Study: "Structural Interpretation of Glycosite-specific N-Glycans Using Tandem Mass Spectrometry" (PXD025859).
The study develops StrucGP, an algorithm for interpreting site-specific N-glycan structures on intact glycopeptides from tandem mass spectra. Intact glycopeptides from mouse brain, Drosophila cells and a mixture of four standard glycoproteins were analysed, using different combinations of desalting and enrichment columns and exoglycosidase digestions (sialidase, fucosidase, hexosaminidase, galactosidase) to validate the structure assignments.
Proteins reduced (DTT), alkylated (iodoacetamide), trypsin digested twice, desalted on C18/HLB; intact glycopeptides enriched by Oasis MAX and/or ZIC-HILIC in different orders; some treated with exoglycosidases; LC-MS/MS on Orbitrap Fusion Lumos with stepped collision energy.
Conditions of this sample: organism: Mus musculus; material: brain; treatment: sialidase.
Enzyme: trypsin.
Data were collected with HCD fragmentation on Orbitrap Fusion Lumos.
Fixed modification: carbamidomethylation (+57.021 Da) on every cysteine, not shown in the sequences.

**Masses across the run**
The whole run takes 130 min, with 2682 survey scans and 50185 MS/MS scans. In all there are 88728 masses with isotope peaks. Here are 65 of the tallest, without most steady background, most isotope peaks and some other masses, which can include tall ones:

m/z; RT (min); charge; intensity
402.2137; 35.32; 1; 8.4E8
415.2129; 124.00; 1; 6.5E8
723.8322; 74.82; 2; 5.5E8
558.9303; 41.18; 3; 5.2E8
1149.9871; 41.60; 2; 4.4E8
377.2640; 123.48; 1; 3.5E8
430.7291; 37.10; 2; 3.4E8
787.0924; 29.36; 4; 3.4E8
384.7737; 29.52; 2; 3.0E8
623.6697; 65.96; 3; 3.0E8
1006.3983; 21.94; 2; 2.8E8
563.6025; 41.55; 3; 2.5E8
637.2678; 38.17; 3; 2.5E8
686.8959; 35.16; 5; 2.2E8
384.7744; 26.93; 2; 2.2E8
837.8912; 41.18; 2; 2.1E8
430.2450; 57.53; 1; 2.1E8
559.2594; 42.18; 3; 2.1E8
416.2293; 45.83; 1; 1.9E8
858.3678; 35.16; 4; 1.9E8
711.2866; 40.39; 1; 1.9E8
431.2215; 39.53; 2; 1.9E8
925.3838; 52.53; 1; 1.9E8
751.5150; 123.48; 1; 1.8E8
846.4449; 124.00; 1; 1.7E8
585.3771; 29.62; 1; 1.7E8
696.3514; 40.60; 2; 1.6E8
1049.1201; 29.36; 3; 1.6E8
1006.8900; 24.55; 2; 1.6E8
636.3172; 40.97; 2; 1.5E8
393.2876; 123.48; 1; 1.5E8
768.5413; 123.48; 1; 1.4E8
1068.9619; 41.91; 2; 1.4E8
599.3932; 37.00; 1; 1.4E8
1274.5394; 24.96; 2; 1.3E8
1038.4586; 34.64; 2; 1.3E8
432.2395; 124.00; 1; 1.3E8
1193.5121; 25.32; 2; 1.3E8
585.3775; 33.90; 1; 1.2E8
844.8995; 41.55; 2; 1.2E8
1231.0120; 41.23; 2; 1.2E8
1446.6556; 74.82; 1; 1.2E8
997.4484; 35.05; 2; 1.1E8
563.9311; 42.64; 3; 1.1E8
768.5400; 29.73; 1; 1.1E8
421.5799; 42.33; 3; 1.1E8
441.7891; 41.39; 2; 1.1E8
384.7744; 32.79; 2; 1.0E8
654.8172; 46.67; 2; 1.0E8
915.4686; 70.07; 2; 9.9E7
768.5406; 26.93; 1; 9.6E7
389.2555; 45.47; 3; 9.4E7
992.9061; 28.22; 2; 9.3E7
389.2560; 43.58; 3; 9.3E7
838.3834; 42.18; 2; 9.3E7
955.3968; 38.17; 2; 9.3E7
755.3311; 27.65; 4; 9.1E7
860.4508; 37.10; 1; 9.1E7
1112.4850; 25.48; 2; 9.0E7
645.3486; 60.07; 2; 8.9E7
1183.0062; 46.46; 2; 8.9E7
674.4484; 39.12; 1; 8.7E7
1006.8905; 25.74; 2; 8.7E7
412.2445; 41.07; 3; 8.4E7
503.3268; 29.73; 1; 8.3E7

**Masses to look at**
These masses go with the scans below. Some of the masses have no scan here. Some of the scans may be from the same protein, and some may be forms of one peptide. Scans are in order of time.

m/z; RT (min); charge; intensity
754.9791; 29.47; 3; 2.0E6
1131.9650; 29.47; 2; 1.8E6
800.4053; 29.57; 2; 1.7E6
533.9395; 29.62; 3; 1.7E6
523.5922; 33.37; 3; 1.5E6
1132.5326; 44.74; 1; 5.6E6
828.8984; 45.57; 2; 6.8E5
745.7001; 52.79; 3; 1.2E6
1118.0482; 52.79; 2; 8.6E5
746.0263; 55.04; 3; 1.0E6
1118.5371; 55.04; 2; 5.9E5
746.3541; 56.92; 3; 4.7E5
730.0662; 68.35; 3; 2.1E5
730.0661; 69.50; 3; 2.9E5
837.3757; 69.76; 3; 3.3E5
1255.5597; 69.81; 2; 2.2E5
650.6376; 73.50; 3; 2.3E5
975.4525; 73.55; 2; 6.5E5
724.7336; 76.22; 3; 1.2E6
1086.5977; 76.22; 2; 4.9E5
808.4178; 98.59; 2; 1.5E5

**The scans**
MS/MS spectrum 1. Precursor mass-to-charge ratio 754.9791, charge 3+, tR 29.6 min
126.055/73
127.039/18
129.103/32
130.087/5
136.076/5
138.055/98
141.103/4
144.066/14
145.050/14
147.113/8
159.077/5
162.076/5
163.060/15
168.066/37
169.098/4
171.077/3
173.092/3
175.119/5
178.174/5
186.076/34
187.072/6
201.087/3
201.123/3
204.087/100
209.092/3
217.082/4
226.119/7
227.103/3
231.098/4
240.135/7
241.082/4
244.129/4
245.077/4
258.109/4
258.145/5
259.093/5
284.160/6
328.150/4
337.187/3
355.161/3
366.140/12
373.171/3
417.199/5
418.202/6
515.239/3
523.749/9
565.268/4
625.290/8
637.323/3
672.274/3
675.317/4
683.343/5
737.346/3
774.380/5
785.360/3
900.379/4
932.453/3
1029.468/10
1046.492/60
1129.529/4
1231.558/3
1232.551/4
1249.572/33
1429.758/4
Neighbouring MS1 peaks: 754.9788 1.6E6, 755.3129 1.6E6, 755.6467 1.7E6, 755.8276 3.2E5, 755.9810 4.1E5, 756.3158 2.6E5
Hits:
* N(HexNAc2Hex5)GTHFDIDK [highly likely, 90%]
Protein: Neuronal cell adhesion molecule (Nrcam, Q810U4) (or a close relative)
Identified fragments: HexNAc 204.09, HexNAc fragment 138.06, Y0 1046.49, HexNAc-2H2O 168.07, HexNAc-H2O 186.08, Y1 1249.57, y1-H2O 129.10, HexNAc fragment 144.07, HexHexNAc 366.14, Y0++ 523.75, y1 147.11, Y1++ 625.29, y6 774.38, y1-NH3 130.09, int GT 159.08, Y1+++ 417.20, b8 900.38, y2-H2O 244.13, b6 672.27, y8 932.45, b7 785.36, y5 637.32

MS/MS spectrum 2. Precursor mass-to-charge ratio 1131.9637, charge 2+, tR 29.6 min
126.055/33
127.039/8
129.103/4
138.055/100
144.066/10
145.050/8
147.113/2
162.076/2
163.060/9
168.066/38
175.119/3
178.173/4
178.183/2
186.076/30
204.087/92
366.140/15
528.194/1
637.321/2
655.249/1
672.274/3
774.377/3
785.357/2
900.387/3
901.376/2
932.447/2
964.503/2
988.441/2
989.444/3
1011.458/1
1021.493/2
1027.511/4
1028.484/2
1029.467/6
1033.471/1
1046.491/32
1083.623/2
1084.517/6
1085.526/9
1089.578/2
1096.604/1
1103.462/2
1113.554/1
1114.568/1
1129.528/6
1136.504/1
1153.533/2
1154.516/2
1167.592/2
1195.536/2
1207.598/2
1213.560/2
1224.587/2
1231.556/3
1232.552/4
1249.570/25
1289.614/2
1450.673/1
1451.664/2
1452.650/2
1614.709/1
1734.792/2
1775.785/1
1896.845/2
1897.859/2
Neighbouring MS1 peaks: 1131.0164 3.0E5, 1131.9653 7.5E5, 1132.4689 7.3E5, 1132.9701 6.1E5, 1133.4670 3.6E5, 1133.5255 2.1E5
Hits:
* N(HexNAc2Hex5)GTHFDIDK [highly likely, 90%]
Protein: Neuronal cell adhesion molecule (Nrcam, Q810U4) (or a close relative)
Identified fragments: HexNAc fragment 138.06, HexNAc 204.09, HexNAc-2H2O 168.07, Y0 1046.49, HexNAc-H2O 186.08, Y1 1249.57, HexHexNAc 366.14, HexNAc fragment 144.07, y1-H2O 129.10, b8 900.39, y6 774.38, b6 672.27, y5 637.32, b7 785.36, Y2 1452.65, y8 932.45, y1 147.11, Hex2HexNAc 528.19, b6-NH3 655.25, Y3 1614.71

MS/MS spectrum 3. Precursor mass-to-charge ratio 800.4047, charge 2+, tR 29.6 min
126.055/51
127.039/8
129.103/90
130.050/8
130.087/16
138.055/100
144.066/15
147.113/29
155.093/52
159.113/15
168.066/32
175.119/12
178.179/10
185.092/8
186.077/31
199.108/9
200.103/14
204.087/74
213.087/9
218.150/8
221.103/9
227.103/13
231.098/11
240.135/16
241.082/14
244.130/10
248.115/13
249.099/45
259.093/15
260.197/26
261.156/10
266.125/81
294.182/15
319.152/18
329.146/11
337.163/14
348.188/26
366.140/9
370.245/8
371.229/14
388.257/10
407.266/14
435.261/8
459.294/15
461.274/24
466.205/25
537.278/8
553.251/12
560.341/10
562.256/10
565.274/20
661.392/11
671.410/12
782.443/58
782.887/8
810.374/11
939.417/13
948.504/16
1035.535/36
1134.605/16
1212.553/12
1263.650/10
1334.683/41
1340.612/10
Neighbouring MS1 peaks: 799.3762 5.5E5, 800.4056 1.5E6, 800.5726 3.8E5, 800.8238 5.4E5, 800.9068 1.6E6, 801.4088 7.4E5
Hits:
* HQAEVSGTQ(deam)TTAQLK [almost certain, 99%]
Protein: Neuronal cell adhesion molecule (Nrcam, Q810U4)
Identified fragments: y1-H2O 129.10, b2 266.13, b2-NH3 249.10, y13 1334.68, y10 1035.54, y1 147.11, y2 260.20, b4 466.21, b5 565.27, b3-H2O 319.15, y11 1134.61, y1-NH3 130.09, y9 948.50, y4 459.29, y3-NH3 371.23, b3 337.16, b2-H2O 248.12, b9 939.42, b12 1212.55, b8 810.37, y6 661.39, int QAE 329.15, y12 1263.65, b11-H2O++ 562.26, y3 388.26, y5 560.34, b13 1340.61, int VSG 244.13, a5 537.28, y3-H2O 370.25

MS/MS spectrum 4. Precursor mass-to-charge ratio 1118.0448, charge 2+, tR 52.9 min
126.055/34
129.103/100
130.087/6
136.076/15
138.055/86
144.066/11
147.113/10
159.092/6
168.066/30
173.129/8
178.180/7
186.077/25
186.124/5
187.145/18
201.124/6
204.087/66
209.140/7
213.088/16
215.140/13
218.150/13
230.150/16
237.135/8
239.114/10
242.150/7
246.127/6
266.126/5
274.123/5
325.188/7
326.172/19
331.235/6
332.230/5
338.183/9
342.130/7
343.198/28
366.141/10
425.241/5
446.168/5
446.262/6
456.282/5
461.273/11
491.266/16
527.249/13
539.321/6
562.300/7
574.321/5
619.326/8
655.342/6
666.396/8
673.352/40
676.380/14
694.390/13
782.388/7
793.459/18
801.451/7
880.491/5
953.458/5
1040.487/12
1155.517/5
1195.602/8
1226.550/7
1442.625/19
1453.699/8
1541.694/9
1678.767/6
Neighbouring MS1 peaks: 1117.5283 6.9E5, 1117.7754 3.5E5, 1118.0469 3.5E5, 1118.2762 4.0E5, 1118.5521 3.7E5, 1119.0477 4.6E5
Hits:
* TLQITHVSEADSGNYQCIAK [almost certain, 99%]
Protein: Neuronal cell adhesion molecule (Nrcam, Q810U4)
Identified fragments: y1-H2O 129.10, b3 343.20, y13 1442.63, b3-NH3 326.17, a2 187.15, b7 793.46, y4 491.27, imm. Y 136.08, b6-H2O 676.38, b6 694.39, b2 215.14, y2 218.15, y9 1040.49, y1 147.11, int THV 338.18, y14 1541.69, b14 1453.70, a6 666.40, y5 619.33, b11 1195.60, b3-H2O 325.19, y11 1226.55, y6 782.39, y3 331.24, b5-H2O 539.32, y15 1678.77, y1-NH3 130.09, y2-NH3 201.12, b8 880.49, b4 456.28, y8 953.46, y10 1155.52

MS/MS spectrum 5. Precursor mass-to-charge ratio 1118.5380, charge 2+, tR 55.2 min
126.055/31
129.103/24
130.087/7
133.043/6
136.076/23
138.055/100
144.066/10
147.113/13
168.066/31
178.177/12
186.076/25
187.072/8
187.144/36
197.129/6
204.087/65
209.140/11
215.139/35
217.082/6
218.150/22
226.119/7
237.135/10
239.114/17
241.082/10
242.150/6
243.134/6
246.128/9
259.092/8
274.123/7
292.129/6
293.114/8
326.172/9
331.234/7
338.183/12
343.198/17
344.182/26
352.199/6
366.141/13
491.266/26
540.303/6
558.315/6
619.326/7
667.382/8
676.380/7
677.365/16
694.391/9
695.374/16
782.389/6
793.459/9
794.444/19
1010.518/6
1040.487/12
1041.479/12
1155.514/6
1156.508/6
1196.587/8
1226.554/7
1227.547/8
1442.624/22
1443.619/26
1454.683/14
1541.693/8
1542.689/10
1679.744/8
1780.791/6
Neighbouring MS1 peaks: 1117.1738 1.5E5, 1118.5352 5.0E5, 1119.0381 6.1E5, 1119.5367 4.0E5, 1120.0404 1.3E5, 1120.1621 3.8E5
Compared with scan 4, this peptide measures about 0.99 Da heavier. Shared peaks include that scan's y4, y5, y6, y9, y10, y11, y13 and y14. Shifted by that mass: scan 4's b3 to 344.18, b6 to 695.37, b7 to 794.44, b11 to 1196.59, b14 to 1454.68.
Hits:
* TLQ(deam)ITHVSEADSGNYQCIAK [highly likely, 95%]
Protein: Neuronal cell adhesion molecule (Nrcam, Q810U4)
Identified fragments: a2 187.14, b2 215.14, y4 491.27, b3 344.18, y13 isotope 1443.62, y1-H2O 129.10, imm. Y 136.08, y13 1442.62, y2 218.15, b7 794.44, b6-H2O 677.37, b6 695.37, b14 1454.68, y1 147.11, int THV 338.18, y9 1040.49, y14 isotope 1542.69, b3-H2O 326.17, a6 667.38, b11 1196.59, y14 1541.69, y11 isotope 1227.55, y3 331.23, y5 619.33, y11 1226.55, y1-NH3 130.09, imm. C(cam) 133.04, y6 782.39, b9 1010.52, b5-H2O 540.30, int ITH 352.20, y10 1155.51, y10 isotope 1156.51, b2-H2O 197.13, b5 558.32

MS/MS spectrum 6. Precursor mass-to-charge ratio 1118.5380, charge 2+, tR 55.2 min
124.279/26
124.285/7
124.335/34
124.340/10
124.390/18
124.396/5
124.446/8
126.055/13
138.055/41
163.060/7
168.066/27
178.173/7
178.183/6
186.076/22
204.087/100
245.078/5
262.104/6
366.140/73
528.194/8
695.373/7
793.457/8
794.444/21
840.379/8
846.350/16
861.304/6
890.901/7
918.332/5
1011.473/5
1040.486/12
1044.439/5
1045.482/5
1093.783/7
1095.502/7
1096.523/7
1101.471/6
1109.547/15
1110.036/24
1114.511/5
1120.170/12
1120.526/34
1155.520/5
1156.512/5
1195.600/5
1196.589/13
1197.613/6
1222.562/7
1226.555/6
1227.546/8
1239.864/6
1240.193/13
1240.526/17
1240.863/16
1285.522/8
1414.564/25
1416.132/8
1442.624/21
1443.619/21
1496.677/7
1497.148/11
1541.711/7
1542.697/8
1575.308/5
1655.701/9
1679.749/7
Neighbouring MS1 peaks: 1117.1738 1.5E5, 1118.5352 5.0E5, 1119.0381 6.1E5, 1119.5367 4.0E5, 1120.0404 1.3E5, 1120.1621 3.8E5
Same neutral mass and time as scan 5, whose b6, b7, b11, y9, y10, y11, y13 and y14 recur. So it is probably the same peptide, though this scan can't settle it alone.
Hits: none found

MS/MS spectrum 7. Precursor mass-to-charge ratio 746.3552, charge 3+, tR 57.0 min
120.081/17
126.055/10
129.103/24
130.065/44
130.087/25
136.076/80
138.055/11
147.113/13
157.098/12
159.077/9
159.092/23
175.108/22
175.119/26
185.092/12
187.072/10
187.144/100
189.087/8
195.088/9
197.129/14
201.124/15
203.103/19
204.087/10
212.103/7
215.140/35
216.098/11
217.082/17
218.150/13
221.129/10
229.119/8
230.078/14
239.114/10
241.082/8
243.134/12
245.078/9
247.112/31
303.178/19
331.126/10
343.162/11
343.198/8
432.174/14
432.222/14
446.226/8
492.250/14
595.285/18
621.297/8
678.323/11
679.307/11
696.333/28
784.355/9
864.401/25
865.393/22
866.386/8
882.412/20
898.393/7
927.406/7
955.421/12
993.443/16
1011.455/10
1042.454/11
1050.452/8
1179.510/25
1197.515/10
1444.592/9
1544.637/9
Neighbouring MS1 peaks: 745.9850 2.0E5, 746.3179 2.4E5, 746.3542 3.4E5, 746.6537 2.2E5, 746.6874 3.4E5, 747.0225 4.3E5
Hits: unknown

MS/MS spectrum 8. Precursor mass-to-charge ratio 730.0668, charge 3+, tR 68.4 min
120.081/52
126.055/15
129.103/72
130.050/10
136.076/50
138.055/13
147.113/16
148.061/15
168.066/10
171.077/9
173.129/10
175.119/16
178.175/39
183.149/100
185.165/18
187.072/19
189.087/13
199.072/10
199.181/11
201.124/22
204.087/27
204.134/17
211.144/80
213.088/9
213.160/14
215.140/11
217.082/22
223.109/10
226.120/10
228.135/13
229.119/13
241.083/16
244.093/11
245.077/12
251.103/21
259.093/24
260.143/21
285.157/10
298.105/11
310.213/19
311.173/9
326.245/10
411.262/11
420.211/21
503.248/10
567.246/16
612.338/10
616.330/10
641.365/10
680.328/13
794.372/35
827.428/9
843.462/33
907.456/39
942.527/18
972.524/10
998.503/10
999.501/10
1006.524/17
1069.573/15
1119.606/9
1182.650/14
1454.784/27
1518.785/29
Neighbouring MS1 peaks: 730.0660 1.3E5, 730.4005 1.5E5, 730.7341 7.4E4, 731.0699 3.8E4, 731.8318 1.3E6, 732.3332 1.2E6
Hits:
* PLVTMKPGSGTLVINIM(ox)SEGK [almost certain, 99%]
Protein: Neuronal cell adhesion molecule (Nrcam, Q810U4)
Identified fragments: a2 183.15, b2 211.14, y1-H2O 129.10, y8 907.46, y7 794.37, y8-CH4SO 843.46, y15 1518.79, y15-CH4SO 1454.78, y4 420.21, b3 310.21, y9-CH4SO 942.53, y2 204.13, y9 1006.52, y5 567.25, y1 147.11, b11 1069.57, b12 1182.65, y6 680.33, b4 411.26, int LVI 326.25, b13++ 641.37, y6-CH4SO 616.33, y5-CH4SO 503.25, y10 1119.61

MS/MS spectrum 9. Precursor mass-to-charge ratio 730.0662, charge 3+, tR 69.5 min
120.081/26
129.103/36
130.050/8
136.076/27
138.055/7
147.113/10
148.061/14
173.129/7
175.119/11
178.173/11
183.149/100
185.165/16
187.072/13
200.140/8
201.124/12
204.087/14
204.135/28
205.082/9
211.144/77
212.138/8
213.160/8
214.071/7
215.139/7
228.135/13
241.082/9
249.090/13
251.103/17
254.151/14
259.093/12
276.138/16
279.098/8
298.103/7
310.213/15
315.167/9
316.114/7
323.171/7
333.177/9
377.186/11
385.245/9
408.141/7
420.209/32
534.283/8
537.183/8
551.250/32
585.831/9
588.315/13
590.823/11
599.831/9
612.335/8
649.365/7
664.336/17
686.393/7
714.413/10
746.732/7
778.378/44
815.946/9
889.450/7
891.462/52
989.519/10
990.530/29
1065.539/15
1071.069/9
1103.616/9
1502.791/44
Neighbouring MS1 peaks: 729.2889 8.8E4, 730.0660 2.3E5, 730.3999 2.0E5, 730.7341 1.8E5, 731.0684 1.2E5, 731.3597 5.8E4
The same precursor as scan 8. A modification may sit on another residue here, which would move the fragments between the two sites. Shared peaks include scan 8's b2, b3, y1, y2 and y4.
Hits:
* PLVTM(ox)KPGSGTLVINIMSEGK [almost certain, 99%]
Protein: Neuronal cell adhesion molecule (Nrcam, Q810U4)
Identified fragments: a2 183.15, b2 211.14, y8 891.46, y15 1502.79, y7 778.38, y1-H2O 129.10, y5 551.25, y4 420.21, y9 990.53, y2 204.14, y6 664.34, int M(ox)K 276.14, int LV-CO 185.17, b3 310.21, int EG 187.07, int TM(ox) 249.09, int IN 228.14, int VT 201.12, int TM(ox)K 377.19, b12-H2O++ 590.82, y19++ 989.52, y1 147.11, y3-H2O 315.17, y3 333.18, y16++ 815.95, y10 1103.62, b12++ 599.83, int LV 213.16, int IN-CO 200.14, b11-H2O++ 534.28, b13++ 649.37, int TL 215.14, b6 686.39, int VT-CO 173.13

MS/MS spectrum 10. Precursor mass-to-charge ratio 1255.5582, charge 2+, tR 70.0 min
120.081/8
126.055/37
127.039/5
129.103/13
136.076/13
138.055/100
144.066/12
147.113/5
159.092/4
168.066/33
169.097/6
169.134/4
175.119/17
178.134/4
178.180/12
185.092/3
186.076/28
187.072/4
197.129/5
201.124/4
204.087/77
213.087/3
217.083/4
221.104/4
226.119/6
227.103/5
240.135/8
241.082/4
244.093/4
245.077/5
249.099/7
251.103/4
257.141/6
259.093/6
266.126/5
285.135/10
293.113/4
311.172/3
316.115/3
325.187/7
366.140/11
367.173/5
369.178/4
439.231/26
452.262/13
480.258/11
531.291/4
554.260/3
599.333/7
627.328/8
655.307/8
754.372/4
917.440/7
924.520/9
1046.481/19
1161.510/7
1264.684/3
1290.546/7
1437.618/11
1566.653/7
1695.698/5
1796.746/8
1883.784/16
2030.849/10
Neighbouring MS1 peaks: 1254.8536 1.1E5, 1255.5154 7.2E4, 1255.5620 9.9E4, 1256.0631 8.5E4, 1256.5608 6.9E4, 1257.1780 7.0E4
Hits:
* ITQHFSTEEFEDEYVTDYTR [almost certain, 99%]
Protein: Protein piccolo (Pclo, Q9QYX7)
Identified fragments: y3 439.23, y8 1046.48, y1 175.12, y15 1883.78, imm. Y 136.08, a4 452.26, y11 1437.62, b4 480.26, y16 2030.85, imm. F 120.08, b5 627.33, y14 1796.75, y5 655.31, y12 1566.65, y7 917.44, y10 1290.55, y9 1161.51, b3-H2O 325.19, a5 599.33, y13 1695.70, b2-H2O 197.13, int TQH 367.17, y6 754.37, y4 554.26

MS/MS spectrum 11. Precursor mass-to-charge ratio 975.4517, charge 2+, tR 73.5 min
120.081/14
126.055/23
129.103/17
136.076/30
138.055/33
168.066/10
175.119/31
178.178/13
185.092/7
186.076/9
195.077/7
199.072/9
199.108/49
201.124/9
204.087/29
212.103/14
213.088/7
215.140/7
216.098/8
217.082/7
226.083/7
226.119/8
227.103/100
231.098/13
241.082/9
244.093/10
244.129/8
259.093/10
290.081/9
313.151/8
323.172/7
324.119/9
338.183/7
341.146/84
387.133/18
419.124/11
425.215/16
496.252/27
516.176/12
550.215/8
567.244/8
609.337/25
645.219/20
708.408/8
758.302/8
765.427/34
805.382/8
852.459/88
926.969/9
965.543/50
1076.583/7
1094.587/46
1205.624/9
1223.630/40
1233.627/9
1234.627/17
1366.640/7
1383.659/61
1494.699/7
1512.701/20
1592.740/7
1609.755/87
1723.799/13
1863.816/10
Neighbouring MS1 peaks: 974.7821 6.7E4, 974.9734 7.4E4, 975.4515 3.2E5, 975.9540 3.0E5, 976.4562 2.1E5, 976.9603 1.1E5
Hits:
* PENPECEEISGVIASYR [almost certain, 99%]
Protein: Copine-6 (Cpne6, Q9Z140)
Identified fragments: b2 227.10, y8 852.46, y14 1609.76, b3 341.15, y12 1383.66, y9 965.54, a2 199.11, y10 1094.59, y11 1223.63, y7 765.43, y1 175.12, imm. Y 136.08, y4 496.25, y5 609.34, int PECEE 645.22, y13 1512.70, int PEC 387.13, y3 425.22, int NP 212.10, y15 1723.80, int EE-CO 231.10, int PECE 516.18, int ECE 419.12, int EE 259.09, int EN 244.09, b3-NH3 324.12, y11-H2O 1205.62, int EE-H2O 241.08, int EC 290.08, int IS 201.12, y14++ 805.38, int SGV-H2O 226.12, int EN-CO 216.10, int PECEEI 758.30, int SGV 244.13, a3 313.15, y6 708.41, b5 567.24, b5-NH3 550.22, y14-NH3 1592.74, y10-H2O 1076.58, y2 338.18, y13-H2O 1494.70, int EN-H2O 226.08, y12-NH3 1366.64

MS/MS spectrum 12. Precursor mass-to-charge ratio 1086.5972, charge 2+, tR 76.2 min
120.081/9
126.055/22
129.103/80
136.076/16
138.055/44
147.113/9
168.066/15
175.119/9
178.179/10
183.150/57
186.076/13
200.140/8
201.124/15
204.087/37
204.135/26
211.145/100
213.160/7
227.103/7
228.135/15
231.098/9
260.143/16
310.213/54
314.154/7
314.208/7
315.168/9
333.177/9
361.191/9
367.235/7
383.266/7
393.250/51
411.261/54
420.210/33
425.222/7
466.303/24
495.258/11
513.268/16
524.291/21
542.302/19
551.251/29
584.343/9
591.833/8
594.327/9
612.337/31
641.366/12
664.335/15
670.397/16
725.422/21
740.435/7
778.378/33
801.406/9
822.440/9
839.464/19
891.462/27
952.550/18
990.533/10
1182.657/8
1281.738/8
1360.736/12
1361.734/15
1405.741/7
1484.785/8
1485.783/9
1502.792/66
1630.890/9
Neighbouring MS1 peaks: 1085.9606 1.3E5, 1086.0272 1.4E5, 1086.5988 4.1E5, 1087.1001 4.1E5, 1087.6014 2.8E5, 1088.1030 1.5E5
Relative to scan 9, the neutral mass is about 16.00 Da lighter. The peaks in common include that scan's y3, y4, y5, y6, y7, y8, y9 and y15. Moved by the same mass, divided by the ion's charge: scan 9's b6 to 670.40, b12++ to 591.83, b13++ to 641.37.
Hits:
* PLVTMKPGSGTLVINIMSEGK [almost certain, 99%]
Protein: Neuronal cell adhesion molecule (Nrcam, Q810U4)
Identified fragments: b2 211.15, y1-H2O 129.10, y15 1502.79, a2 183.15, b3 310.21, b4 411.26, b4-H2O 393.25, y4 420.21, y7 778.38, y5 551.25, y8 891.46, y2 204.14, b5-H2O 524.29, b5 542.30, int PGSGTL 513.27, int MK 260.14, b6 670.40, int IN 228.14, int VT 201.12, y6 664.34, b13++ 641.37, y9 990.53, y16 1630.89, y3-H2O 315.17, y15-H2O isotope 1485.78, y1 147.11, y3 333.18, int TMK 361.19, y11-NH3++ 594.33, b12++ 591.83, b12 1182.66, int IN-CO 200.14, y15-H2O 1484.79, b13 1281.74, int LVT 314.21, y14 1405.74, int LV 213.16, a4 383.27

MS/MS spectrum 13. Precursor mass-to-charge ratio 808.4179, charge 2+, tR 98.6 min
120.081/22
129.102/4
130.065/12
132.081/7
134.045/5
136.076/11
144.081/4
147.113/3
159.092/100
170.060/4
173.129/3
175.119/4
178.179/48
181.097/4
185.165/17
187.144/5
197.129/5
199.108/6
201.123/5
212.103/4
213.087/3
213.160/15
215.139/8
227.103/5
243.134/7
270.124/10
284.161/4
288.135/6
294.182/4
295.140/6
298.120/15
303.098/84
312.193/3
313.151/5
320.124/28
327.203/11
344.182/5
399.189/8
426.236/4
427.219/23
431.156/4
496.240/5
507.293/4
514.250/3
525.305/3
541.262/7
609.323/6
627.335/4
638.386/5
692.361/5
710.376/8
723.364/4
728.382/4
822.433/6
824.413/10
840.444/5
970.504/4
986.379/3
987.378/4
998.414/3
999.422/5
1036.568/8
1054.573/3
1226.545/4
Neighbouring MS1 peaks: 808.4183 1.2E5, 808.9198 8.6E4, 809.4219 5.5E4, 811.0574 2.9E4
Hits:
* IVNPTLDSLTLEWD [almost certain, 99%]
Protein: Neuronal cell adhesion molecule (Nrcam, Q810U4)
Identified fragments: imm. W 159.09, y2 320.12, int PTLD 427.22, a2 185.17, b2 213.16, b3 327.20, b10-H2O 1036.57, int NPT-H2O 295.14, b8-H2O 822.43, int NPT 313.15, b6 638.39, int TLE 344.18, b8 840.44, y1 134.05, int PTL-H2O 294.18, int PTLDSL 627.34, int NPTL 426.24, b5-H2O 507.29, y3-H2O 431.16, int PTL 312.19, int PTLDS 514.25, b10 1054.57, b5 525.31

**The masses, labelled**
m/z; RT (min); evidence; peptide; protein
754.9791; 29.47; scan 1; N(HexNAc2Hex5)GTHFDIDK; Nrcam (or a close relative)
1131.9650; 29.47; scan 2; N(HexNAc2Hex5)GTHFDIDK; Nrcam (or a close relative)
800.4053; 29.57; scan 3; HQAEVSGTQ(deam)TTAQLK; Nrcam
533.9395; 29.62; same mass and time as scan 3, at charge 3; HQAEVSGTQ(deam)TTAQLK; Nrcam
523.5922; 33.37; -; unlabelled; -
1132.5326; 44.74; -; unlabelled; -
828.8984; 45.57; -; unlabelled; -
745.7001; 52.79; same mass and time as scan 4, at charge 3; TLQITHVSEADSGNYQCIAK; Nrcam
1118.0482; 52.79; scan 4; TLQITHVSEADSGNYQCIAK; Nrcam
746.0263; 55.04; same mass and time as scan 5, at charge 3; TLQ(deam)ITHVSEADSGNYQCIAK; Nrcam
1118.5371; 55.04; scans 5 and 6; TLQ(deam)ITHVSEADSGNYQCIAK; Nrcam
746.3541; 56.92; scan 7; unlabelled; -
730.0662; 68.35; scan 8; PLVTMKPGSGTLVINIM(ox)SEGK; Nrcam
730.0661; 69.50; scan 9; PLVTM(ox)KPGSGTLVINIMSEGK; Nrcam
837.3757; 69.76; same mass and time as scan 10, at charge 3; ITQHFSTEEFEDEYVTDYTR; Pclo
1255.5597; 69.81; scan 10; ITQHFSTEEFEDEYVTDYTR; Pclo
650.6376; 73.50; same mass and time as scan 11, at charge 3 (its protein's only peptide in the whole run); PENPECEEISGVIASYR; Cpne6 (rests on one peptide)
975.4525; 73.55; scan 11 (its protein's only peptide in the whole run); PENPECEEISGVIASYR; Cpne6 (rests on one peptide)
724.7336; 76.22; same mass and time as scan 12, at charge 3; PLVTMKPGSGTLVINIMSEGK; Nrcam
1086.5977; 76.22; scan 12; PLVTMKPGSGTLVINIMSEGK; Nrcam
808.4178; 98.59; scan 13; IVNPTLDSLTLEWD; Nrcam

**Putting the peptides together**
- Scans 1, 2, 3, 4, 5, 8, 9, 12 and 13: 5 peptides of Neuronal cell adhesion molecule (Nrcam, Q810U4). These scans cover residues 77-85, 87-107, 318-337, 690-704 and 954-967 of its 1256 residues. 1 of the peptides could also come from a close relative.